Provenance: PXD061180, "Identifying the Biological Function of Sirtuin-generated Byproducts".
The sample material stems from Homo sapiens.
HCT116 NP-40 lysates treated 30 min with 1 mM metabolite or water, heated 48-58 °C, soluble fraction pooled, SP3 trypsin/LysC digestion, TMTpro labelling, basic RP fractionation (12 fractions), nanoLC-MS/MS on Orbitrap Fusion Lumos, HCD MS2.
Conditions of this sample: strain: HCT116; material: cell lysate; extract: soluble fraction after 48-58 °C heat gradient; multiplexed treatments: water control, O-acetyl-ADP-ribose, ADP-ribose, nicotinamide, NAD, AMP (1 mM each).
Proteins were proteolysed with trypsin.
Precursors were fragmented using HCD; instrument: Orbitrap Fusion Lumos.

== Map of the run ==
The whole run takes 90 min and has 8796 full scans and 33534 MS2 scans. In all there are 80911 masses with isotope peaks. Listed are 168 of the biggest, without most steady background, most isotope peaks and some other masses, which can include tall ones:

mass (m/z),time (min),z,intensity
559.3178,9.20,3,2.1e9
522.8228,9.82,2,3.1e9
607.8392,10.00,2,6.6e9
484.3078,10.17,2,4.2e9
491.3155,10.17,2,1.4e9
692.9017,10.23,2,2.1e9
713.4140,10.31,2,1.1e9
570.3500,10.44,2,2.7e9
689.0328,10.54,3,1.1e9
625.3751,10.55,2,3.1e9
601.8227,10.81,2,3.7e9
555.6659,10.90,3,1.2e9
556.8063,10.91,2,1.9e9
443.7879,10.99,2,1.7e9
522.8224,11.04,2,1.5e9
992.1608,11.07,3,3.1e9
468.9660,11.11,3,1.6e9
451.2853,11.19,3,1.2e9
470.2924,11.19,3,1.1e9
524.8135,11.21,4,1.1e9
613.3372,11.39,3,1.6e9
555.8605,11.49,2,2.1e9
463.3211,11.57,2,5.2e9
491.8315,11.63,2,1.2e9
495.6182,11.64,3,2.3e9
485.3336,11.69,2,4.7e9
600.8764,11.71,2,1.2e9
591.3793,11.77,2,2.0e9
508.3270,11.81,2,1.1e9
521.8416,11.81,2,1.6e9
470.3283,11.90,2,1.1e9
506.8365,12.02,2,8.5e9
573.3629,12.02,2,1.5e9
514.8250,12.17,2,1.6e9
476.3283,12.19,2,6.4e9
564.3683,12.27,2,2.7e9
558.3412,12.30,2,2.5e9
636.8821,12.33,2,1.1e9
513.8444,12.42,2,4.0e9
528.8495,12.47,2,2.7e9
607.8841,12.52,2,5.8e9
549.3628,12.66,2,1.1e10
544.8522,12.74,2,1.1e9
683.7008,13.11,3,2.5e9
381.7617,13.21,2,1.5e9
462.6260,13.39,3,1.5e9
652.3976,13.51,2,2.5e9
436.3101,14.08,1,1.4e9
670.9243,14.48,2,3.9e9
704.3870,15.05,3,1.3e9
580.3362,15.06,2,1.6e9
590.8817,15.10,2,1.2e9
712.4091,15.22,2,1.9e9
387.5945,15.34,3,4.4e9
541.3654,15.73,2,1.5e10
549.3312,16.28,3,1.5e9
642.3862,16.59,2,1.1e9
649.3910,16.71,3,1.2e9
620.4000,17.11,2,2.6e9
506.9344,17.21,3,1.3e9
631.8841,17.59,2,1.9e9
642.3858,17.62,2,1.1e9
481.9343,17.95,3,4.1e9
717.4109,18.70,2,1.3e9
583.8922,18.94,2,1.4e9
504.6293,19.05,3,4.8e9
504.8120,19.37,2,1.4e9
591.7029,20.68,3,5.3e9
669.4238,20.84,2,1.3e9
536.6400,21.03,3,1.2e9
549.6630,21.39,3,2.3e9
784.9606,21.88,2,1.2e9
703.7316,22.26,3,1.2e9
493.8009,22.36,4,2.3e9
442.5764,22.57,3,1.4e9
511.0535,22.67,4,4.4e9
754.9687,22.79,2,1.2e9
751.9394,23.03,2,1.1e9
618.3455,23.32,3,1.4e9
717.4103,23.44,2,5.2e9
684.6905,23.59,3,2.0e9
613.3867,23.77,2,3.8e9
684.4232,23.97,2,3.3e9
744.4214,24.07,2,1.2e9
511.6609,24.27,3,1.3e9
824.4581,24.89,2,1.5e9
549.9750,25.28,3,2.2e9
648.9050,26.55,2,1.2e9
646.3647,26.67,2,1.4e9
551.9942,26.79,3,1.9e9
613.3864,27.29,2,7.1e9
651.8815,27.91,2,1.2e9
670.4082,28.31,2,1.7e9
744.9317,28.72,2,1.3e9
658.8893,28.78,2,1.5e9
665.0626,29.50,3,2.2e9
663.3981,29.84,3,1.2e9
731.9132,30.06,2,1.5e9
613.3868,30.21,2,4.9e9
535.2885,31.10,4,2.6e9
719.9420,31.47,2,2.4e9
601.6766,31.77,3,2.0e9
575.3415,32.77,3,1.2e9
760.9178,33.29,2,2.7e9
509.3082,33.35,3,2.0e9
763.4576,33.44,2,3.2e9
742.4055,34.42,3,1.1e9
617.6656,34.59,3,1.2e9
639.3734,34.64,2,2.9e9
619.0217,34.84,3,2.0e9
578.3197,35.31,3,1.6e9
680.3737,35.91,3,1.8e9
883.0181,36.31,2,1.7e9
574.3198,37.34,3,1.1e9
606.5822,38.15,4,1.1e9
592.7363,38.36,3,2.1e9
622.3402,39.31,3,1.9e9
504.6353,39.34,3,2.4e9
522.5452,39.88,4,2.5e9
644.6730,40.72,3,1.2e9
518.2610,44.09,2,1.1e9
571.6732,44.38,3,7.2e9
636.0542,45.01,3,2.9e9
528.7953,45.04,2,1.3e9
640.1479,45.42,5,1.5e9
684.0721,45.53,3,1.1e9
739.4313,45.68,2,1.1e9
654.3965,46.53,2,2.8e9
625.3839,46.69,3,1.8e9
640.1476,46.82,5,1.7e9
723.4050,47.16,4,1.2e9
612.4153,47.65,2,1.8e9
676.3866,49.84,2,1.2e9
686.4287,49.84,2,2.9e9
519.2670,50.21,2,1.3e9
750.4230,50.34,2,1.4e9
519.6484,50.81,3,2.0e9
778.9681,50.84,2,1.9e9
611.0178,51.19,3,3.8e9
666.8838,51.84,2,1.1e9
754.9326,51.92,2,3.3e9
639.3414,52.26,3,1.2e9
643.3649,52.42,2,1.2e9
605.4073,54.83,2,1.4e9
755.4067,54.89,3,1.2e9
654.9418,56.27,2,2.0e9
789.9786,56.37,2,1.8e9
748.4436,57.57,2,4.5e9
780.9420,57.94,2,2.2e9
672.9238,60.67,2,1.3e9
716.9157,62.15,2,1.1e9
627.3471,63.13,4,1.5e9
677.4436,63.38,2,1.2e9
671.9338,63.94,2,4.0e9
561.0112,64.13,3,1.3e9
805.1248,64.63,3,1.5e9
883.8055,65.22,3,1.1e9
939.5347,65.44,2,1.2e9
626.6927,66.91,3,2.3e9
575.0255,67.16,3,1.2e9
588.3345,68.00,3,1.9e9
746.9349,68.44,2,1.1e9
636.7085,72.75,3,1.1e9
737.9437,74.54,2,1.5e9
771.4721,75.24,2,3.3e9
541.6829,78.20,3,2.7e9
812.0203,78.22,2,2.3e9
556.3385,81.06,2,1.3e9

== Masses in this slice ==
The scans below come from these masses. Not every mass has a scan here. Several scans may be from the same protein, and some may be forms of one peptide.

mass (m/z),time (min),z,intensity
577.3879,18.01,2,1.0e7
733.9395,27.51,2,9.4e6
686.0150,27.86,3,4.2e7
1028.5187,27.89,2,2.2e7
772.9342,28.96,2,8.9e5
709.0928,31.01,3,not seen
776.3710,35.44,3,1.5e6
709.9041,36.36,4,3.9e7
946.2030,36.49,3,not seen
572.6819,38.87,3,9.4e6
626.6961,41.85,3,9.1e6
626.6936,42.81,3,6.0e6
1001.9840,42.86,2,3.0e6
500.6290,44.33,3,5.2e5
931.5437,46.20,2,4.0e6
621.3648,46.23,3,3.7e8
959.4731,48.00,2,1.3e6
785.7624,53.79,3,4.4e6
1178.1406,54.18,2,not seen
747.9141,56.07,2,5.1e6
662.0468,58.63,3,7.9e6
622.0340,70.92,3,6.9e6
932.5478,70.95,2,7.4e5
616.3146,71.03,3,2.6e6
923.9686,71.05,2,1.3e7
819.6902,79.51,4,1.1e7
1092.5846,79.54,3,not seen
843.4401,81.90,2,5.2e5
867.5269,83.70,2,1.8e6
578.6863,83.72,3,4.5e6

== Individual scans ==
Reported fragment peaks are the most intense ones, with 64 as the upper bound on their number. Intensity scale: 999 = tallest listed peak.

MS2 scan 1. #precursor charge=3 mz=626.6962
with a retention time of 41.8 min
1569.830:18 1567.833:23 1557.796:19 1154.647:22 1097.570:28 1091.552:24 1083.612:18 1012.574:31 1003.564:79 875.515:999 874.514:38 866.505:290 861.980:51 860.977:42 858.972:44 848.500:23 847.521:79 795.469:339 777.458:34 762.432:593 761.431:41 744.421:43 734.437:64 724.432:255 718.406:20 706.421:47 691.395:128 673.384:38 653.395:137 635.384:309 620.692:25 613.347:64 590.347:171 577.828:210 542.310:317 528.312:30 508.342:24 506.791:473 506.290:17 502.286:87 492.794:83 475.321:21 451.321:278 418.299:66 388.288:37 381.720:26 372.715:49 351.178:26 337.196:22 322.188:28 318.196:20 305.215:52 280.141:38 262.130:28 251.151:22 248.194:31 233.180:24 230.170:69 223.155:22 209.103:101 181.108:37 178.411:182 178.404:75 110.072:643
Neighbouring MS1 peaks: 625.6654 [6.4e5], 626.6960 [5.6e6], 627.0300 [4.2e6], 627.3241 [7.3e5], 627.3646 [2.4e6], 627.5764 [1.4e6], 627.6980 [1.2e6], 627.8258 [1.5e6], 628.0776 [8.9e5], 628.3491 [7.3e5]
Peptide: [TMTpro]-LGDTALHAAAW[Oxidation]K[TMTpro]
P(correct): 90%
From: Osteoclast-stimulating factor 1 (OSTF1, Q92882)
Fragment annotation: 110.072 [immonium H]; 181.108 [internal HA-CO]; 209.103 [internal HA]; 223.155 [internal LH-CO]; 251.151 [internal LH]; 280.141 [internal HAA]; 305.215 [whole tag]; 322.188 [internal ALH]; 351.178 [internal HAAA]; 418.299 [b1]; 451.321 [y1]; 475.321 [b2]; 502.286 [y6^2+]; 506.791 [b7^2+]; 542.310 [b8^2+]; 577.828 [b9^2+]; 590.347 [b3]; 613.347 [b10^2+]; 620.692 [p-H2O^3+]; 635.384 [y2-H2O]; 653.395 [y2]; 673.384 [b4-H2O]; 691.395 [b4]; 706.421 [y3-H2O]; 724.432 [y3]; 734.437 [a5]; 744.421 [b5-H2O]; 762.432 [b5]; 777.458 [y4-H2O]; 795.469 [y4]; 847.521 [a6]; 866.505 [y5]; 875.515 [b6]; 1003.564 [y6]; 1012.574 [b7]; 1083.612 [b8]; 1154.647 [b9]

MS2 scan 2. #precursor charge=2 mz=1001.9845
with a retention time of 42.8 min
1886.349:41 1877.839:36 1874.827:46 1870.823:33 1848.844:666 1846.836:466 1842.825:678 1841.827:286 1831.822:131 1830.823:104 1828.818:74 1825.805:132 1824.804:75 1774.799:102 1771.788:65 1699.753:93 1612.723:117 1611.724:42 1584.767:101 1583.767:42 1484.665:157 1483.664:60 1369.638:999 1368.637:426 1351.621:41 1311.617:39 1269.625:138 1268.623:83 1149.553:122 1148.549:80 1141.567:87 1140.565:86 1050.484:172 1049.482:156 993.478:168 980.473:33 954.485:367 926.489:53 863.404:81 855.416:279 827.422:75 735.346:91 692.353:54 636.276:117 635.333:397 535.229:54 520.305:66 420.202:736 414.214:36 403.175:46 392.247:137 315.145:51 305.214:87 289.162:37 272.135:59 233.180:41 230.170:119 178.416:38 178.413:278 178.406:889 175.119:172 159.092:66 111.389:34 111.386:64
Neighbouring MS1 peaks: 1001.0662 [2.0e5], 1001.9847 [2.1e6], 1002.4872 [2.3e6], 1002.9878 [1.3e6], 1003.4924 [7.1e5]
Peptide: [TMTpro]-SQDGYVWQVTDMNR
P(correct): 99%
From: RNA-binding protein RO60 (RO60, P10155)
Fragment annotation: 159.092 [immonium W]; 175.119 [y1]; 272.135 [y2-NH3]; 289.162 [y2]; 305.214 [whole tag]; 392.247 [b1]; 403.175 [y3-NH3]; 414.214 [internal VWQ]; 420.202 [y3]; 520.305 [b2]; 535.229 [y4]; 635.333 [b3]; 636.276 [y5]; 692.353 [b4]; 735.346 [y6]; 827.422 [a5]; 855.416 [b5]; 863.404 [y7]; 926.489 [a6]; 954.485 [b6]; 993.478 [p-NH3^2+]; 1049.482 [y8]; 1050.484 [y8 isotope]; 1140.565 [b7]; 1141.567 [b7 isotope]; 1148.549 [y9]; 1268.623 [b8]; 1311.617 [y10]; 1351.621 [y11-NH3]; 1368.637 [y11]; 1483.664 [y12]; 1583.767 [b11]; 1611.724 [y13]

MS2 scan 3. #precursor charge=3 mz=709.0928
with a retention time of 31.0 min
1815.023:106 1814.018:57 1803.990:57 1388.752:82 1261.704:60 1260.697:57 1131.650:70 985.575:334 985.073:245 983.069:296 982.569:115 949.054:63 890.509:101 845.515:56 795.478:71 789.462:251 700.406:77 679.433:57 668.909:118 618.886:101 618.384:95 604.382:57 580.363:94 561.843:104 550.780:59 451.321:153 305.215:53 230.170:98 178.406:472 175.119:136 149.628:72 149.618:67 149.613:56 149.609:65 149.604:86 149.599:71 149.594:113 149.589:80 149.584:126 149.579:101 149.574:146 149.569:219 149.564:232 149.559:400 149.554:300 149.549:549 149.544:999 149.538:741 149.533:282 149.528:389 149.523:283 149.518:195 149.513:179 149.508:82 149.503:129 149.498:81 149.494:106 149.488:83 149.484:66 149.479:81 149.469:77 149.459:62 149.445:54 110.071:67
Peptide: [TMTpro]-K[TMTpro]QEQLTPGVVYVR
P(correct): 90%
From: MKI67 FHA domain-interacting nucleolar phosphoprotein (NIFK, Q9BYG3)
Fragment annotation: 175.119 [y1]; 305.215 [whole tag]; 561.843 [b4^2+]; 618.384 [b5^2+]; 618.886 [b5^2+ isotope]; 668.909 [b6^2+]; 789.462 [y7]; 795.478 [b9^2+]; 890.509 [y8]; 985.575 [y9-H2O]; 1131.650 [y10]; 1260.697 [y11]; 1261.704 [y11 isotope]; 1388.752 [y12]

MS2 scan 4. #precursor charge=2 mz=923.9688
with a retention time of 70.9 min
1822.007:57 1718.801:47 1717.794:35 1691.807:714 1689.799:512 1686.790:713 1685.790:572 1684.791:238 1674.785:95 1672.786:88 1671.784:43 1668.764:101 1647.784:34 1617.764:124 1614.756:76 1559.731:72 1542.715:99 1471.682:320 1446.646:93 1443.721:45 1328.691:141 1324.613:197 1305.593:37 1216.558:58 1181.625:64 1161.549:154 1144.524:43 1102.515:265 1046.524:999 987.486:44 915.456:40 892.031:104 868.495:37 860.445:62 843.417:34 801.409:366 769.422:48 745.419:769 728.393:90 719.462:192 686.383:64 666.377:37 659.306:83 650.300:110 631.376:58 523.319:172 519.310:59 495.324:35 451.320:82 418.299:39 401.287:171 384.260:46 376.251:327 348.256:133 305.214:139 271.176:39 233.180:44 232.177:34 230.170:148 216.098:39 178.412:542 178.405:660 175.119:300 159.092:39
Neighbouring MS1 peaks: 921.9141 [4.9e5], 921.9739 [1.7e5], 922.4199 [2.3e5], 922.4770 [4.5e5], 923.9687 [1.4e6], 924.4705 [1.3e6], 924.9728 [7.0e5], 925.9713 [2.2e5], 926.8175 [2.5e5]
Peptide: [TMTpro]-AFYDWDNTELIR
P(correct): 99%
From: Coatomer subunit beta' (COPB2, P35606)
Fragment annotation: 159.092 [immonium W]; 175.119 [y1]; 216.098 [internal NT]; 271.176 [y2-NH3]; 305.214 [whole tag]; 348.256 [a1]; 376.251 [b1]; 384.260 [y3-NH3]; 401.287 [y3]; 495.324 [a2]; 523.319 [b2]; 631.376 [y5]; 686.383 [b3]; 728.393 [y6-NH3]; 745.419 [y6]; 801.409 [b4]; 843.417 [y7-NH3]; 860.445 [y7]; 915.456 [p-NH3^2+]; 987.486 [b5]; 1046.524 [y8]; 1102.515 [b6]; 1144.524 [y9-NH3]; 1161.549 [y9]; 1216.558 [b7]; 1324.613 [y10]; 1446.646 [b9]; 1471.682 [y11]; 1542.715 [b10-NH3]; 1559.731 [b10]

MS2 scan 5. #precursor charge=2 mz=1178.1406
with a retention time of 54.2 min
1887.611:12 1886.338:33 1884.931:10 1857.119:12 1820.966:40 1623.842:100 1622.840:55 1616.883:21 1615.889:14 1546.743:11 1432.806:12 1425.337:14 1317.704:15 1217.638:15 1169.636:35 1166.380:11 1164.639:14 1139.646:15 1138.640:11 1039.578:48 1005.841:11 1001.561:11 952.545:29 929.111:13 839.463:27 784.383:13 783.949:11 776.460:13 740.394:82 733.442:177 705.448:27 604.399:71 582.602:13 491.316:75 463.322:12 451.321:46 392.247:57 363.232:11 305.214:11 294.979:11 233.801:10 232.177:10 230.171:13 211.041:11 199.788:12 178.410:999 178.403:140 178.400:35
Peptide: [TMTpro]-SVLEPGNSEVSLVC[Carbamidomethyl]EK[TMTpro]
P(correct): 99%
From: RNA-binding protein RO60 (RO60, P10155)
Fragment annotation: 305.214 [whole tag]; 392.247 [b1]; 451.321 [y1]; 463.322 [a2]; 491.316 [b2]; 604.399 [b3]; 705.448 [a4]; 733.442 [b4]; 740.394 [y3]; 839.463 [y4]; 952.545 [y5]; 1001.561 [b7]; 1039.578 [y6]; 1138.640 [y7]; 1139.646 [y7 isotope]; 1169.636 [p-NH3^2+]; 1217.638 [b9]; 1615.889 [b13]; 1616.883 [b13 isotope]; 1622.840 [y12]; 1623.842 [y12 isotope]

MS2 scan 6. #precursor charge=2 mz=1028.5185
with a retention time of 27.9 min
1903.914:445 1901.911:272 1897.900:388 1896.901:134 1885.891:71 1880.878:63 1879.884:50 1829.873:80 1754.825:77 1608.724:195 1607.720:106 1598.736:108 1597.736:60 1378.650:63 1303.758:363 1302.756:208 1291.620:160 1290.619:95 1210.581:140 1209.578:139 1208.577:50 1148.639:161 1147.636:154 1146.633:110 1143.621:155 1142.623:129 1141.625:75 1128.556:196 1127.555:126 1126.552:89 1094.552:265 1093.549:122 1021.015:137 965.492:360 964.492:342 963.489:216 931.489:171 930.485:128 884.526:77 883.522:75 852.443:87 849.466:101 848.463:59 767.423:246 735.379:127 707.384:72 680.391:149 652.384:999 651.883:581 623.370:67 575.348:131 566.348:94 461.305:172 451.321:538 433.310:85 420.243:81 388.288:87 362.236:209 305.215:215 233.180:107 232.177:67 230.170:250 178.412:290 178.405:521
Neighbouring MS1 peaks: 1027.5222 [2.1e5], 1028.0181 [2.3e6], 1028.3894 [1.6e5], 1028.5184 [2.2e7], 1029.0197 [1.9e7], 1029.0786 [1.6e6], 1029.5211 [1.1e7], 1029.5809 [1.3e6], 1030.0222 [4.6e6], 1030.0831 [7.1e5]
Peptide: [TMTpro]-GVNC[Carbamidomethyl]IDYYSGGDK[TMTpro]
P(correct): 99%
From: Coatomer subunit beta' (COPB2, P35606)
Fragment annotation: 305.215 [whole tag]; 362.236 [b1]; 433.310 [a2]; 451.321 [y1]; 461.305 [b2]; 566.348 [y2]; 575.348 [b3]; 623.370 [y3]; 680.391 [y4]; 707.384 [a4]; 735.379 [b4]; 767.423 [y5]; 848.463 [b5]; 930.485 [y6]; 963.489 [b6]; 1093.549 [y7]; 1126.552 [b7]; 1208.577 [y8]

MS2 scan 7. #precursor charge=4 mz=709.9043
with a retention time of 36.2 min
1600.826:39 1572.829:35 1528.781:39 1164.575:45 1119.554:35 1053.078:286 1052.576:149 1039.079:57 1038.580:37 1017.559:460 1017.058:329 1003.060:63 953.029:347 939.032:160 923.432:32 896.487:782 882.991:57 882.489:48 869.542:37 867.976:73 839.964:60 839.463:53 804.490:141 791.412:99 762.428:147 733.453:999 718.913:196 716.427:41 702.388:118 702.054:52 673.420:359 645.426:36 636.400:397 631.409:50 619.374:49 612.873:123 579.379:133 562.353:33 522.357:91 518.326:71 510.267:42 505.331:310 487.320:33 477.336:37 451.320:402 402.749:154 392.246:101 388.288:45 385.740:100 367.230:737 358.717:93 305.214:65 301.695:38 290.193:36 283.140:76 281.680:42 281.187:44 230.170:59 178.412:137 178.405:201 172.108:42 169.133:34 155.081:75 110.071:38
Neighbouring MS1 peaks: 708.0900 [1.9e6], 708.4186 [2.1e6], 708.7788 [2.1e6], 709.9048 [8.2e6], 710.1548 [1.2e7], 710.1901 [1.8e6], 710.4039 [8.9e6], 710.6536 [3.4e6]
Peptide: [TMTpro]-SLPAPVAQRPDSPGGGLQAPGQK[TMTpro]
P(correct): 99%
From: Intracellular hyaluronan-binding protein 4 (HABP4, Q5JVS0)
Fragment annotation: 155.081 [internal PG]; 281.680 [y2-NH3^2+]; 283.140 [internal PGQ]; 290.193 [y2^2+]; 305.214 [whole tag]; 358.717 [y4-NH3^2+]; 367.230 [y4^2+]; 392.246 [b1]; 402.749 [y5^2+]; 451.320 [y1]; 477.336 [a2]; 487.320 [b2-H2O]; 505.331 [b2]; 510.267 [internal PGGGLQ]; 562.353 [y2-NH3]; 579.379 [y2]; 612.873 [b9^2+]; 619.374 [y3-NH3]; 636.400 [y3]; 645.426 [a4]; 673.420 [b4]; 716.427 [y4-NH3]; 718.913 [b11^2+]; 733.453 [y4]; 762.428 [b12^2+]; 804.490 [y5]; 839.463 [b14^2+]; 839.964 [b14^2+ isotope]; 867.976 [b15^2+]; 869.542 [b6]; 896.487 [b16^2+]; 953.029 [b17^2+]; 1017.058 [b18^2+]; 1017.559 [b18^2+ isotope]; 1052.576 [b19^2+]; 1053.078 [b19^2+ isotope]

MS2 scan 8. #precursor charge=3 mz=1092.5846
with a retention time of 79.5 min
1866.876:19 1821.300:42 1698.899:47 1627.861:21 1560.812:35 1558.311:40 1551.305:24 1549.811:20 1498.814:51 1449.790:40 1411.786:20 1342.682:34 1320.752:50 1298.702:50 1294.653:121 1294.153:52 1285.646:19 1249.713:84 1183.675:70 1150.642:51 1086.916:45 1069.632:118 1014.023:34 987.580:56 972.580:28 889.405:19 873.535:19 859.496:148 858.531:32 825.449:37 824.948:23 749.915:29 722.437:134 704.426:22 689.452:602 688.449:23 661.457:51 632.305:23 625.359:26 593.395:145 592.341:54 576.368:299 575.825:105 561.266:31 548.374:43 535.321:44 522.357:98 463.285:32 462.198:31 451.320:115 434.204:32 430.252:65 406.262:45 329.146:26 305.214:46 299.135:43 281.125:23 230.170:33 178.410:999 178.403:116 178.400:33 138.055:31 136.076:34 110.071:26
Peptide: [TMTpro]-TGLIPSNYVAEQAESIDNPLHEAAK[TMTpro]
P(correct): 99%
From: Osteoclast-stimulating factor 1 (OSTF1, Q92882)
Fragment annotation: 110.071 [immonium H]; 136.076 [immonium Y]; 281.125 [internal PSN-H2O]; 299.135 [internal PSN]; 305.214 [whole tag]; 329.146 [internal AEQ]; 406.262 [b1]; 430.252 [y5^2+]; 451.320 [y1]; 462.198 [internal PSNY]; 463.285 [b2]; 522.357 [y2]; 535.321 [y7^2+]; 548.374 [a3]; 561.266 [internal PSNYV]; 576.368 [b3]; 592.341 [y8^2+]; 593.395 [y3]; 632.305 [internal PSNYVA]; 661.457 [a4]; 689.452 [b4]; 704.426 [y4-H2O]; 722.437 [y4]; 749.915 [y11^2+]; 859.496 [y5]; 873.535 [b6]; 972.580 [y6]; 987.580 [b7]; 1014.023 [y16^2+]; 1069.632 [y7]; 1086.916 [p-NH3^3+]; 1150.642 [b8]; 1183.675 [y8]; 1249.713 [b9]; 1285.646 [y21-NH3^2+]; 1294.153 [y21^2+]; 1294.653 [y21^2+ isotope]; 1298.702 [y9]; 1320.752 [b10]; 1411.786 [y10]; 1449.790 [b11]; 1498.814 [y11]; 1560.812 [b12-NH3]; 1627.861 [y12]; 1698.899 [y13]

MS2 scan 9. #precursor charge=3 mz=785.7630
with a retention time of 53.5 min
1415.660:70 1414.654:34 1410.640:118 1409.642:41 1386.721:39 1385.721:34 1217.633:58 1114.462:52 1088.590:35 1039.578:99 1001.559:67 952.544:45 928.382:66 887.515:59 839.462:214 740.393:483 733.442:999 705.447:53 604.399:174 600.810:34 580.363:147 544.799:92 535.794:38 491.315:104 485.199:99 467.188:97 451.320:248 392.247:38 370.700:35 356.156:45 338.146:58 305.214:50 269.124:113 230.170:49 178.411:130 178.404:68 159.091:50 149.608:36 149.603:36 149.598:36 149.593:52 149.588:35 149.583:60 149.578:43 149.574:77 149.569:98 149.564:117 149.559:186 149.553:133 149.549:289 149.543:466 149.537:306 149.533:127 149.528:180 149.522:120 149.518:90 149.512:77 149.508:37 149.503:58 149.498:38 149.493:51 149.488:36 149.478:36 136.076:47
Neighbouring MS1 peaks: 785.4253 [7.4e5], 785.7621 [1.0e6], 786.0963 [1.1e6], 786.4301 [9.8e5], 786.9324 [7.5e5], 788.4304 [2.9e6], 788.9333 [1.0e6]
Same neutral mass as scan 5, in a different charge state. Shared peaks include that scan's b4, b7, b9, y1, y3, y4, y5 and y6.
Peptide: [TMTpro]-SVLEPGNSEVSLVC[Carbamidomethyl]EK[TMTpro]
P(correct): 99%
From: RNA-binding protein RO60 (RO60, P10155)
Fragment annotation: 269.124 [internal PGN]; 305.214 [whole tag]; 356.156 [internal PGNS]; 370.700 [y3^2+]; 392.247 [b1]; 451.320 [y1]; 485.199 [internal PGNSE]; 491.315 [b2]; 580.363 [y2]; 604.399 [b3]; 705.447 [a4]; 733.442 [b4]; 740.393 [y3]; 839.462 [y4]; 887.515 [b6]; 952.544 [y5]; 1001.559 [b7]; 1039.578 [y6]; 1088.590 [b8]; 1217.633 [b9]; 1385.721 [b11-H2O]; 1386.721 [b11-H2O isotope]

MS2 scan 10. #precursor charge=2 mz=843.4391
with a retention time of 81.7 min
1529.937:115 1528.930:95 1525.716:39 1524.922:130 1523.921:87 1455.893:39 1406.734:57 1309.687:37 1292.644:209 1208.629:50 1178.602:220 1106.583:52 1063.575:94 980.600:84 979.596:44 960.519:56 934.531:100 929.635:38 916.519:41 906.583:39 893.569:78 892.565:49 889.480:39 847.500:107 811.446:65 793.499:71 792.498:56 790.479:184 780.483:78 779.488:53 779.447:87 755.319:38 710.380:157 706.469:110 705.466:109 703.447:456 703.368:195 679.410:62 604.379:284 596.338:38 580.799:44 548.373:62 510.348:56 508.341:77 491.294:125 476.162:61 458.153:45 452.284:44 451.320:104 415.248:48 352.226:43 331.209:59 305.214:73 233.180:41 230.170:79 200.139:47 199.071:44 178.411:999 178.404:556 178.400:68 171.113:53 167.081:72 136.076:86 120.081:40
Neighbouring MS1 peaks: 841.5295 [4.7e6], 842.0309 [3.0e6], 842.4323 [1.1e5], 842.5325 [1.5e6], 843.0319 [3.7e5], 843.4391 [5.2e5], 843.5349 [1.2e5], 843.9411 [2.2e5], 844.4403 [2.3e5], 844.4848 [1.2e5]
Peptide: [TMTpro]-WIVSGSEDNLVY
P(correct): 99%
From: WD repeat-containing protein 5 (WDR5, P61964) (or a close relative)
Fragment annotation: 136.076 [immonium Y]; 305.214 [whole tag]; 491.294 [b1]; 604.379 [b2]; 703.447 [b3]; 790.479 [b4]; 847.500 [b5]; 916.519 [b6-H2O]; 934.531 [b6]; 1063.575 [b7]; 1178.602 [b8]; 1292.644 [b9]

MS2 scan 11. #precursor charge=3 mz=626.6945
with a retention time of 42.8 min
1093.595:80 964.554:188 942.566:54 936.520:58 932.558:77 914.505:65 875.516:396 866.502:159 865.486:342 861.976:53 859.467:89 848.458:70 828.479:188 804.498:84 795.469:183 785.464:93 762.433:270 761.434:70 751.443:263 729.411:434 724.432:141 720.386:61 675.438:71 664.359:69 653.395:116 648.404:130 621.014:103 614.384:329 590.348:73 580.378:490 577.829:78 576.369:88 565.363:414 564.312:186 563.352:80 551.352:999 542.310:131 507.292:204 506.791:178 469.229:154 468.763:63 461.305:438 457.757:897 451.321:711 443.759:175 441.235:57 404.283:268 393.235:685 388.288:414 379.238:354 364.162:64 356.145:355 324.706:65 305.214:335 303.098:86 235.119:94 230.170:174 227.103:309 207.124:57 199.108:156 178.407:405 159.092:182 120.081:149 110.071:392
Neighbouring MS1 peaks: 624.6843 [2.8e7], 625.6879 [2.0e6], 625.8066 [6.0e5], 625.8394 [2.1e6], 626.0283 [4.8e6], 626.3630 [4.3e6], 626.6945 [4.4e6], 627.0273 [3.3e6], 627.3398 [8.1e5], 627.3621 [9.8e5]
Same precursor as scan 1. Recurring here: scan 1's b7^2+, b8^2+, b9^2+, y1, y2, y3, y4 and y5.
Peptide: [TMTpro]-LGDTALHAAAW[Oxidation]K[TMTpro]
P(correct): 90%
From: Osteoclast-stimulating factor 1 (OSTF1, Q92882)
Fragment annotation: 110.071 [immonium H]; 159.092 [immonium W]; 305.214 [whole tag]; 451.321 [y1]; 506.791 [b7^2+]; 507.292 [b7^2+ isotope]; 542.310 [b8^2+]; 577.829 [b9^2+]; 590.348 [b3]; 653.395 [y2]; 724.432 [y3]; 762.433 [b5]; 795.469 [y4]; 866.502 [y5]; 875.516 [b6]
Likely also present: [TMTpro]-VFPHEVNWNK[TMTpro] [z=3] - 551.352 [b2]; 565.363 [y2]; 648.404 [b3]; 751.443 [y3]; 785.464 [b4]; 865.486 [y4]; 914.505 [b5]; 964.554 [y5]; 1093.595 [y6]

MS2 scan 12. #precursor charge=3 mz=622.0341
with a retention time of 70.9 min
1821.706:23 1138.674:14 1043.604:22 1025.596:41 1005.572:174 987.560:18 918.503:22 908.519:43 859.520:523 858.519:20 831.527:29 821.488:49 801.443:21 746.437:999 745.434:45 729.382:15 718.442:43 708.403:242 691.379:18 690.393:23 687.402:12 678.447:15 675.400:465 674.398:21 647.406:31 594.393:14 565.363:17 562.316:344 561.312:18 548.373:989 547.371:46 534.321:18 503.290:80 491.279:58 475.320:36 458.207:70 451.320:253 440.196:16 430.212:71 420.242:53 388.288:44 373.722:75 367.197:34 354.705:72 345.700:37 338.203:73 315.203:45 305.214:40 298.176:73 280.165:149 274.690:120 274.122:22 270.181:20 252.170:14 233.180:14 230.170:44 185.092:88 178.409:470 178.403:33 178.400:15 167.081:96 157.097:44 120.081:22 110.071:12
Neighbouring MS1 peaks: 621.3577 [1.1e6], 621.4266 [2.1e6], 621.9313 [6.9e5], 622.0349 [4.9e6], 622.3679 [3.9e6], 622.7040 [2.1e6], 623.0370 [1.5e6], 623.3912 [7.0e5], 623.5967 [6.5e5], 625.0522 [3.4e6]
Peptide: [TMTpro]-DAALALPSLC[Carbamidomethyl]PK[TMTpro]
P(correct): 99%
From: Transcription regulator protein BACH1 (BACH1, O14867)
Fragment annotation: 157.097 [internal PS-CO]; 167.081 [internal PS-H2O]; 185.092 [internal PS]; 274.122 [internal LC[Carbamidomethyl]]; 274.690 [y2^2+]; 280.165 [internal LPS-H2O]; 298.176 [internal LPS]; 305.214 [whole tag]; 354.705 [y3^2+]; 420.242 [b1]; 451.320 [y1]; 458.207 [internal PSLC[Carbamidomethyl]]; 491.279 [b2]; 503.290 [y6^2+]; 534.321 [a3]; 548.373 [y2]; 562.316 [b3]; 647.406 [a4]; 675.400 [b4]; 690.393 [y3-H2O]; 691.379 [y3-NH3]; 708.403 [y3]; 718.442 [a5]; 746.437 [b5]; 821.488 [y4]; 831.527 [a6]; 859.520 [b6]; 908.519 [y5]; 987.560 [y6-H2O]; 1005.572 [y6]; 1025.596 [b8-H2O]; 1043.604 [b8]; 1138.674 [b9-H2O]

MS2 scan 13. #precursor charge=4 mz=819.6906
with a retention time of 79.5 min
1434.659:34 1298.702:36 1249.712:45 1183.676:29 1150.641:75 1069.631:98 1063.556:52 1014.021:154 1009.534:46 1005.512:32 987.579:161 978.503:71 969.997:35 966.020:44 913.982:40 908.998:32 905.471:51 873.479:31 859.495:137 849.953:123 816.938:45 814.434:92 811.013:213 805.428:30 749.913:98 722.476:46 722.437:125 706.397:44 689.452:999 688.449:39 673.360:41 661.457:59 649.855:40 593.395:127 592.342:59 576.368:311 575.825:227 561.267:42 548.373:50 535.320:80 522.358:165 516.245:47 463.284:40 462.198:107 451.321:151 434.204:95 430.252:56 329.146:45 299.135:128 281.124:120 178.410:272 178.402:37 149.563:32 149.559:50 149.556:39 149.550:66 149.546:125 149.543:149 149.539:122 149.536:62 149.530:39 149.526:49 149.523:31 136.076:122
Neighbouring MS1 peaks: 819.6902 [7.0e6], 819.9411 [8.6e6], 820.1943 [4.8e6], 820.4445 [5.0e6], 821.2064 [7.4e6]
The same neutral mass as scan 8, in a different charge state and at about the same time. The peaks in common include that scan's y5^2+, y7, y7^2+, y8, y8^2+, y9, y11^2+ and y16^2+.
Peptide: [TMTpro]-TGLIPSNYVAEQAESIDNPLHEAAK[TMTpro]
P(correct): 99%
From: Osteoclast-stimulating factor 1 (OSTF1, Q92882)
Fragment annotation: 136.076 [immonium Y]; 281.124 [internal PSN-H2O]; 299.135 [internal PSN]; 329.146 [internal AEQ]; 430.252 [y5^2+]; 451.321 [y1]; 462.198 [internal PSNY]; 463.284 [b2]; 522.358 [y2]; 535.320 [y7^2+]; 548.373 [a3]; 561.267 [internal PSNYV]; 576.368 [b3]; 592.342 [y8^2+]; 593.395 [y3]; 649.855 [y9^2+]; 661.457 [a4]; 689.452 [b4]; 706.397 [y10^2+]; 722.437 [y4]; 749.913 [y11^2+]; 805.428 [y12-H2O^2+]; 814.434 [y12^2+]; 849.953 [y13^2+]; 859.495 [y5]; 905.471 [y14-NH3^2+]; 913.982 [y14^2+]; 969.997 [y15-NH3^2+]; 978.503 [y15^2+]; 987.579 [b7]; 1005.512 [y16-NH3^2+]; 1014.021 [y16^2+]; 1063.556 [y17^2+]; 1069.631 [y7]; 1150.641 [b8]; 1183.676 [y8]; 1249.712 [b9]; 1298.702 [y9]

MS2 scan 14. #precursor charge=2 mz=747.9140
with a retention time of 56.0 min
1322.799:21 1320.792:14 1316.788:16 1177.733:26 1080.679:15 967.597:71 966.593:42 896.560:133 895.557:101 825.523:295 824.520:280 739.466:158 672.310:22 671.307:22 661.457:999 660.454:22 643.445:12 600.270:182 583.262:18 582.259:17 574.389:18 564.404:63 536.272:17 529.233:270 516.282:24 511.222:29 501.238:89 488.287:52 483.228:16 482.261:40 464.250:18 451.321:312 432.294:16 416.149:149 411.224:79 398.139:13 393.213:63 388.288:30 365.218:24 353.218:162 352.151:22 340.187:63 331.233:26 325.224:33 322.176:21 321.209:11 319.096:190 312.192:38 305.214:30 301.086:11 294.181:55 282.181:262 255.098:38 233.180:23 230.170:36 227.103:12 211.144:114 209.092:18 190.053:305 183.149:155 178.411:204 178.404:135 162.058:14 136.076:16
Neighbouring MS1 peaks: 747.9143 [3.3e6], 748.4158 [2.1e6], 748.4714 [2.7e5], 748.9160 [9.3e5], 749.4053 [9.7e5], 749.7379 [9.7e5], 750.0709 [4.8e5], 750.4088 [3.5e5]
Peptide: [Acetyl]-M[Oxidation]EPLAAYPLK[TMTpro]
P(correct): 99%
From: Probable glutathione peroxidase 8 (GPX8, Q8TED1)
Fragment annotation: 136.076 [immonium Y]; 162.058 [a1]; 183.149 [internal PL-CO]; 190.053 [b1]; 209.092 [internal EP-H2O]; 211.144 [internal PL]; 227.103 [internal EP]; 255.098 [b2-CH4SO]; 282.181 [internal PLA]; 301.086 [b2-H2O]; 305.214 [whole tag]; 319.096 [b2]; 322.176 [internal EPL-H2O]; 340.187 [internal EPL]; 352.151 [b3-CH4SO]; 353.218 [internal PLAA]; 398.139 [b3-H2O]; 411.224 [internal EPLA]; 416.149 [b3]; 451.321 [y1]; 501.238 [a4]; 511.222 [b4-H2O]; 516.282 [internal PLAAY]; 529.233 [b4]; 536.272 [b5-CH4SO]; 564.404 [y2]; 582.259 [b5-H2O]; 600.270 [b5]; 643.445 [y3-H2O]; 661.457 [y3]; 671.307 [b6]; 824.520 [y4]; 825.523 [y4 isotope]; 895.557 [y5]; 966.593 [y6]

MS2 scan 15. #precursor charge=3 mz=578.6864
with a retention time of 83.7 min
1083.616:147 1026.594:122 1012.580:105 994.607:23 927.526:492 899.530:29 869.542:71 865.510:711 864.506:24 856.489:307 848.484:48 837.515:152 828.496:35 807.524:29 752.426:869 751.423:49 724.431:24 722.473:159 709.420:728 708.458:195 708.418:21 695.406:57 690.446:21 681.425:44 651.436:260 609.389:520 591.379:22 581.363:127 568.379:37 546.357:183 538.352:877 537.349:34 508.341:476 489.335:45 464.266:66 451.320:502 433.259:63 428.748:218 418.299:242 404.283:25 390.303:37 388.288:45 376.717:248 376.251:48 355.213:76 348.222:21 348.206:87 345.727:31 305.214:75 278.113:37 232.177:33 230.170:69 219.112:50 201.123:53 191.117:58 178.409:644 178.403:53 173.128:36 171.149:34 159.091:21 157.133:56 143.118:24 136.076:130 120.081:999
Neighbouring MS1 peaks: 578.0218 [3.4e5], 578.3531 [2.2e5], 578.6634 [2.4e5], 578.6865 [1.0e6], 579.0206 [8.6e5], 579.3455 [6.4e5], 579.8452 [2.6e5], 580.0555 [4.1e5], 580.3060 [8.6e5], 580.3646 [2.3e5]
Peptide: [TMTpro]-IYNGLFAISK[TMTpro]
P(correct): 99%
From: Kinesin-like protein KIF14 (KIF14, Q15058)
Fragment annotation: 120.081 [immonium F]; 136.076 [immonium Y]; 173.128 [internal IS-CO]; 191.117 [internal FA-CO]; 201.123 [internal IS]; 219.112 [internal FA]; 278.113 [internal YN]; 305.214 [whole tag]; 390.303 [a1]; 418.299 [b1]; 451.320 [y1]; 538.352 [y2]; 581.363 [b2]; 651.436 [y3]; 695.406 [b3]; 722.473 [y4]; 724.431 [a4]; 752.426 [b4]; 837.515 [a5]; 848.484 [b5-NH3]; 865.510 [b5]; 869.542 [y5]; 1012.580 [b6]; 1083.616 [b7]
Likely also present: [TMTpro]-ALGYFAVVTGK[TMTpro] [z=3] - 489.335 [b2]; 508.341 [y2]; 546.357 [b3]; 609.389 [y3]; 708.458 [y4]; 709.420 [b4]; 807.524 [y5]; 856.489 [b5]; 927.526 [b6]; 1026.594 [b7]

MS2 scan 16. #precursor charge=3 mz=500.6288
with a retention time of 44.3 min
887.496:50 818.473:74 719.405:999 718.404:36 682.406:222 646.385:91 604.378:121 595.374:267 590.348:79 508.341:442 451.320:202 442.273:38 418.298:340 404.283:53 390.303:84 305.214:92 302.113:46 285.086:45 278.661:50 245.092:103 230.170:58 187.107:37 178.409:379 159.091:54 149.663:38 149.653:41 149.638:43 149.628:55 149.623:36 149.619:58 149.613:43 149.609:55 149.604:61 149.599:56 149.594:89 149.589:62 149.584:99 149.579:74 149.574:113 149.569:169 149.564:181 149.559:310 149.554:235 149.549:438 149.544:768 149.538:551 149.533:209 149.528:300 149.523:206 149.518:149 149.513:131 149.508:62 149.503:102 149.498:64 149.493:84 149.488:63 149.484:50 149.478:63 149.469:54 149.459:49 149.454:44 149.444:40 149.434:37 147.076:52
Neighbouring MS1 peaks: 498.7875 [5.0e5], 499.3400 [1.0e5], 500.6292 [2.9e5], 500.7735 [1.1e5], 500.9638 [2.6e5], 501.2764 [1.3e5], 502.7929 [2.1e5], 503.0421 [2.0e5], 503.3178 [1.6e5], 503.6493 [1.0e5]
Peptide: [TMTpro]-IWDVSSGK[TMTpro]
P(correct): 99%
From: WD repeat-containing protein 5 (WDR5, P61964)
Fragment annotation: 159.091 [immonium W]; 305.214 [whole tag]; 390.303 [a1]; 418.298 [b1]; 451.320 [y1]; 508.341 [y2]; 595.374 [y3]; 604.378 [b2]; 682.406 [y4]; 719.405 [b3]; 818.473 [b4]; 887.496 [b5-H2O]

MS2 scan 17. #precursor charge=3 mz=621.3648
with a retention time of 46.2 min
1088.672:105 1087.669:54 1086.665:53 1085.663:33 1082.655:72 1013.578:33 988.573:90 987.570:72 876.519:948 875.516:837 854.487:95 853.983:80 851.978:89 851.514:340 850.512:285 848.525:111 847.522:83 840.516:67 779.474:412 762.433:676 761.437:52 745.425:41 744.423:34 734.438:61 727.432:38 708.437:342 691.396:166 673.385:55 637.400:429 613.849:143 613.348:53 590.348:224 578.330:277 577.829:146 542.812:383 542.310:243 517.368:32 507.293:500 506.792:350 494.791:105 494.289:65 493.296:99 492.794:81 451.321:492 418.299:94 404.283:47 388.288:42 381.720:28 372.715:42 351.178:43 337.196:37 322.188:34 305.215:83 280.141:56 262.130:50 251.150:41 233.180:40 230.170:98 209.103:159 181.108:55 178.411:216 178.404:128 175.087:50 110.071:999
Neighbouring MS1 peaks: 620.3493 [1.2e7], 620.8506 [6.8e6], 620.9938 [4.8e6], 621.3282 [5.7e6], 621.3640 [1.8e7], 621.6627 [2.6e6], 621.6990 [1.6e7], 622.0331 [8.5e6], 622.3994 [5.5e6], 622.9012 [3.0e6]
Against scan 11, the neutral mass is about 15.99 Da lighter. Recurring here: that scan's b3, b5, b6, b7^2+, b8^2+, b9^2+ and y1. Shifted by that mass: scan 11's y2 to 637.400, y3 to 708.437, y4 to 779.474, y5 to 850.512.
Peptide: [TMTpro]-LGDTALHAAAWK[TMTpro]
P(correct): 99%
From: Osteoclast-stimulating factor 1 (OSTF1, Q92882)
Fragment annotation: 110.071 [immonium H]; 181.108 [internal HA-CO]; 209.103 [internal HA]; 251.150 [internal LH]; 280.141 [internal HAA]; 305.215 [whole tag]; 322.188 [internal ALH]; 351.178 [internal HAAA]; 418.299 [b1]; 451.321 [y1]; 494.289 [y6^2+]; 506.792 [b7^2+]; 542.310 [b8^2+]; 577.829 [b9^2+]; 590.348 [b3]; 613.348 [b10^2+]; 637.400 [y2]; 673.385 [b4-H2O]; 691.396 [b4]; 708.437 [y3]; 734.438 [a5]; 744.423 [b5-H2O]; 762.433 [b5]; 779.474 [y4]; 847.522 [a6]; 850.512 [y5]; 875.516 [b6]; 987.570 [y6]; 988.573 [y6 isotope]

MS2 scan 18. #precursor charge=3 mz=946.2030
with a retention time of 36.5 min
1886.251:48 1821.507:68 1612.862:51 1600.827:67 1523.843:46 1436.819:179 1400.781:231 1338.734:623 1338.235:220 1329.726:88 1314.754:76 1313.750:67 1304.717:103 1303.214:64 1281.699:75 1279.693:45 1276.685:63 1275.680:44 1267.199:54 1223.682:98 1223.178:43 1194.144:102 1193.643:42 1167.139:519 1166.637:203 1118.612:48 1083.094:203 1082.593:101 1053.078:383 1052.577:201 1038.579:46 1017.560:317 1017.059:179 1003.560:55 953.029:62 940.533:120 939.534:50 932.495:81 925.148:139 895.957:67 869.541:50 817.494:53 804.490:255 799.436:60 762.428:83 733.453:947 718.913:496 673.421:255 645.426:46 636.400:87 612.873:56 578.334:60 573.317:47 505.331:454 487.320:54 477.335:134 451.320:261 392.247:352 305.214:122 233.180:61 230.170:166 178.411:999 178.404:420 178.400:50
Same neutral mass as scan 7, in a different charge state and at about the same time. Shared peaks include that scan's b12^2+, b17^2+, b18^2+, b19^2+, y1, y3, y4 and y5.
Peptide: [TMTpro]-SLPAPVAQRPDSPGGGLQAPGQK[TMTpro]
P(correct): 99%
From: Intracellular hyaluronan-binding protein 4 (HABP4, Q5JVS0)
Fragment annotation: 305.214 [whole tag]; 392.247 [b1]; 451.320 [y1]; 477.335 [a2]; 487.320 [b2-H2O]; 505.331 [b2]; 612.873 [b9^2+]; 636.400 [y3]; 645.426 [a4]; 673.421 [b4]; 718.913 [b11^2+]; 733.453 [y4]; 762.428 [b12^2+]; 804.490 [y5]; 869.541 [b6]; 940.533 [p-NH3^3+]; 953.029 [b17^2+]; 1017.059 [b18^2+]; 1017.560 [b18^2+ isotope]; 1052.577 [b19^2+]; 1053.078 [b19^2+ isotope]; 1082.593 [y19^2+]; 1083.094 [y19^2+ isotope]; 1166.637 [y21^2+]; 1167.139 [y21^2+ isotope]; 1193.643 [b22^2+]; 1194.144 [b22^2+ isotope]; 1223.178 [y22^2+]; 1223.682 [y22^2+ isotope]; 1313.750 [y11]; 1314.754 [y11 isotope]; 1400.781 [y12]; 1436.819 [b11]; 1523.843 [b12]; 1612.862 [y14]

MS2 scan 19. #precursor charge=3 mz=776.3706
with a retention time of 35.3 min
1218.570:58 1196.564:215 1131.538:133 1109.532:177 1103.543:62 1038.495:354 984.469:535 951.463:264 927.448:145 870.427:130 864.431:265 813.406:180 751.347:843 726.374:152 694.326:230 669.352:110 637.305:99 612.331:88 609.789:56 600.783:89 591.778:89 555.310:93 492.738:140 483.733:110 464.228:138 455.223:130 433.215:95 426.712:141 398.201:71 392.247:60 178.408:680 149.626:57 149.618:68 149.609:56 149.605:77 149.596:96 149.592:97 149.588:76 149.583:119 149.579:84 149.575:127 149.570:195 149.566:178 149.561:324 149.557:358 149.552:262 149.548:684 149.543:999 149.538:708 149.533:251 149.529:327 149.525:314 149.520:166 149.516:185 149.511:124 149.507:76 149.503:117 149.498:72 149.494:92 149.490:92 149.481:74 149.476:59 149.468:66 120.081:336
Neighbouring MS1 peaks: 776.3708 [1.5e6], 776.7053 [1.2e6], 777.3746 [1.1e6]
Peptide: [TMTpro]-SYGGGSGGGFSASSLGGGFGGGSR
P(correct): 99%
From: Keratin, type I cytoskeletal 9 (KRT9, P35527) (or a close relative), a common contaminant
Fragment annotation: 120.081 [immonium F]; 392.247 [b1]; 433.215 [y5]; 555.310 [b2]; 612.331 [b3]; 637.305 [y7]; 669.352 [b4]; 694.326 [y8]; 726.374 [b5]; 751.347 [y9]; 813.406 [b6]; 864.431 [y10]; 870.427 [b7]; 927.448 [b8]; 951.463 [y11]; 984.469 [b9]; 1038.495 [y12]; 1103.543 [a10]; 1109.532 [y13]; 1131.538 [b10]; 1196.564 [y14]; 1218.570 [b11]

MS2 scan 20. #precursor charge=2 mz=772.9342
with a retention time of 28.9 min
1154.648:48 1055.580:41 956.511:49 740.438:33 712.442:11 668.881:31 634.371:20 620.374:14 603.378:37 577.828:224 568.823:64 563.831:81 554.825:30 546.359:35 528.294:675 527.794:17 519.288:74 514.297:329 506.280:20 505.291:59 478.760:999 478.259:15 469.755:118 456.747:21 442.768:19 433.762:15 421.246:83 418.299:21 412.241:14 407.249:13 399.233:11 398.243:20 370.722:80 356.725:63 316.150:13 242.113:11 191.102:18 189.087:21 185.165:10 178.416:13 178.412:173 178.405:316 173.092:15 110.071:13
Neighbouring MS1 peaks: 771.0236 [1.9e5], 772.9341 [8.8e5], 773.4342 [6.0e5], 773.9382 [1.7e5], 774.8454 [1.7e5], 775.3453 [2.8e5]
Peptide: [TMTpro]-LQGHTDVVISTA
P(correct): 99%
From: WD repeat-containing protein 5 (WDR5, P61964)
Fragment annotation: 110.071 [immonium H]; 173.092 [y2-H2O]; 189.087 [internal ST]; 191.102 [y2]; 316.150 [internal TDV]; 418.299 [b1]; 469.755 [b6-H2O^2+]; 478.760 [b6^2+]; 519.288 [b7-H2O^2+]; 528.294 [b7^2+]; 546.359 [b2]; 568.823 [b8-H2O^2+]; 577.828 [b8^2+]; 603.378 [b3]; 634.371 [b9^2+]; 668.881 [b10-H2O^2+]; 712.442 [a4]; 740.438 [b4]; 956.511 [b6]; 1055.580 [b7]; 1154.648 [b8]

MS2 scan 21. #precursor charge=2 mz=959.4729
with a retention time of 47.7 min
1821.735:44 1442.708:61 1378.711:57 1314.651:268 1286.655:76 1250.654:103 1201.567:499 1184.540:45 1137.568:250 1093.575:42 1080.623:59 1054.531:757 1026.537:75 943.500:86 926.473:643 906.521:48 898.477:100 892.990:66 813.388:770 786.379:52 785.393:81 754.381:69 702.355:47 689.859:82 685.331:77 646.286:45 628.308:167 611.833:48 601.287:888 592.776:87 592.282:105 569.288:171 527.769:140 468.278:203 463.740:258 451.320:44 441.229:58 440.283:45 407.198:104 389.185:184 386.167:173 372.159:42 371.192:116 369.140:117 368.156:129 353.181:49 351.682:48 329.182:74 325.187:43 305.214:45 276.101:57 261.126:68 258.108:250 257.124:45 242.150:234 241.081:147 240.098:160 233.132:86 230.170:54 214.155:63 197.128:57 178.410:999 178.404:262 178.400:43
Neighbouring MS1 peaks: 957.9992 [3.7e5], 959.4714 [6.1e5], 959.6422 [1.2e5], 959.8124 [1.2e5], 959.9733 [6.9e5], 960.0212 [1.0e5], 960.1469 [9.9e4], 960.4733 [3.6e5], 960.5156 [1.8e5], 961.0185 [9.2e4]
Peptide: [TMTpro]-YC[Carbamidomethyl]GQLQM[Oxidation]IQEQIS
P(correct): 99%
From: Keratin, type I cytoskeletal 9 (KRT9, P35527) (or a close relative), a common contaminant
Fragment annotation: 305.214 [whole tag]; 329.182 [y3-H2O]; 353.181 [internal IQE-H2O]; 368.156 [internal QEQ-H2O]; 371.192 [internal IQE]; 386.167 [internal QEQ]; 389.185 [internal LQM[Oxidation]]; 440.283 [a1]; 468.278 [b1]; 628.308 [b2]; 685.331 [b3]; 785.393 [a4]; 813.388 [b4]; 898.477 [a5]; 926.473 [b5]; 1026.537 [a6]; 1054.531 [b6]; 1137.568 [b7-CH4SO]; 1184.540 [b7-NH3]; 1201.567 [b7]; 1250.654 [b8-CH4SO]; 1286.655 [a8]; 1314.651 [b8]; 1378.711 [b9-CH4SO]; 1442.708 [b9]

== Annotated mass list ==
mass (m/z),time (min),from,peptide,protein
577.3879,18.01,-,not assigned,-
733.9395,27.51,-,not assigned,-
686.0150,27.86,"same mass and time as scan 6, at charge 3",[TMTpro]-GVNC[Carbamidomethyl]IDYYSGGDK[TMTpro],COPB2
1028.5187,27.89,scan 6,[TMTpro]-GVNC[Carbamidomethyl]IDYYSGGDK[TMTpro],COPB2
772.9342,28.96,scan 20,[TMTpro]-LQGHTDVVISTA,WDR5
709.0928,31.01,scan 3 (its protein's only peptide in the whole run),[TMTpro]-K[TMTpro]QEQLTPGVVYVR,NIFK (rests on one peptide)
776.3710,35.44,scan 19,[TMTpro]-SYGGGSGGGFSASSLGGGFGGGSR,"KRT9 (or a close relative), a contaminant"
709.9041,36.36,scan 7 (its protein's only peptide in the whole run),[TMTpro]-SLPAPVAQRPDSPGGGLQAPGQK[TMTpro],HABP4 (rests on one peptide)
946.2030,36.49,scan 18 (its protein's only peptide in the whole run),[TMTpro]-SLPAPVAQRPDSPGGGLQAPGQK[TMTpro],HABP4 (rests on one peptide)
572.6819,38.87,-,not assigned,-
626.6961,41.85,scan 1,[TMTpro]-LGDTALHAAAW[Oxidation]K[TMTpro],OSTF1
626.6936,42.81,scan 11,[TMTpro]-LGDTALHAAAW[Oxidation]K[TMTpro],OSTF1
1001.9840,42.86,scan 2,[TMTpro]-SQDGYVWQVTDMNR,RO60
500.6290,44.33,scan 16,[TMTpro]-IWDVSSGK[TMTpro],WDR5
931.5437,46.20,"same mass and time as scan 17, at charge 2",[TMTpro]-LGDTALHAAAWK[TMTpro],OSTF1
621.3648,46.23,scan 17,[TMTpro]-LGDTALHAAAWK[TMTpro],OSTF1
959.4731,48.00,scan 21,[TMTpro]-YC[Carbamidomethyl]GQLQM[Oxidation]IQEQIS,"KRT9 (or a close relative), a contaminant"
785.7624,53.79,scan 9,[TMTpro]-SVLEPGNSEVSLVC[Carbamidomethyl]EK[TMTpro],RO60
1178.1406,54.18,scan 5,[TMTpro]-SVLEPGNSEVSLVC[Carbamidomethyl]EK[TMTpro],RO60
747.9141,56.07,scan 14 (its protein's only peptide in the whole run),[Acetyl]-M[Oxidation]EPLAAYPLK[TMTpro],GPX8 (rests on one peptide)
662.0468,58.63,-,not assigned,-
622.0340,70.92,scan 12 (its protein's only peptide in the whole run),[TMTpro]-DAALALPSLC[Carbamidomethyl]PK[TMTpro],BACH1 (rests on one peptide)
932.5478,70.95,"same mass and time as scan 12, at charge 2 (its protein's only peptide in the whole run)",[TMTpro]-DAALALPSLC[Carbamidomethyl]PK[TMTpro],BACH1 (rests on one peptide)
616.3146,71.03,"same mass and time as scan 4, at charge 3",[TMTpro]-AFYDWDNTELIR,COPB2
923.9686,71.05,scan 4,[TMTpro]-AFYDWDNTELIR,COPB2
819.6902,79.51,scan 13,[TMTpro]-TGLIPSNYVAEQAESIDNPLHEAAK[TMTpro],OSTF1
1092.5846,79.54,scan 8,[TMTpro]-TGLIPSNYVAEQAESIDNPLHEAAK[TMTpro],OSTF1
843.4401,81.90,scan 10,[TMTpro]-WIVSGSEDNLVY,WDR5 (or a close relative)
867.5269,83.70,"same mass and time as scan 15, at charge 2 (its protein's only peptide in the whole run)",[TMTpro]-IYNGLFAISK[TMTpro],KIF14 (rests on one peptide)
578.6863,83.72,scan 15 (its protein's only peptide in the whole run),[TMTpro]-IYNGLFAISK[TMTpro],KIF14 (rests on one peptide)

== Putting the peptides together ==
- Scans 1, 8, 11, 13 and 17: 2 peptides of Osteoclast-stimulating factor 1 (OSTF1, Q92882). These scans cover residues 58-82 and 139-150 of its 214 residues.
- Scans 2, 5 and 9: 2 peptides of RNA-binding protein RO60 (RO60, P10155). These scans cover residues 19-32 and 292-307 of its 538 residues.
- Scans 4 and 6: 2 peptides of Coatomer subunit beta' (COPB2, P35606). These scans cover residues 187-199 and 448-459 of its 906 residues.
- Scans 10, 16 and 20: 3 peptides of WD repeat-containing protein 5 (WDR5, P61964). These scans cover residues 113-120, 273-284 and 297-308 of its 334 residues. 1 of the peptides could also come from a close relative.
- Scans 19 and 21: 2 peptides of Keratin, type I cytoskeletal 9 (KRT9, P35527), a common contaminant. These scans cover residues 72-95 and 405-417 of its 623 residues.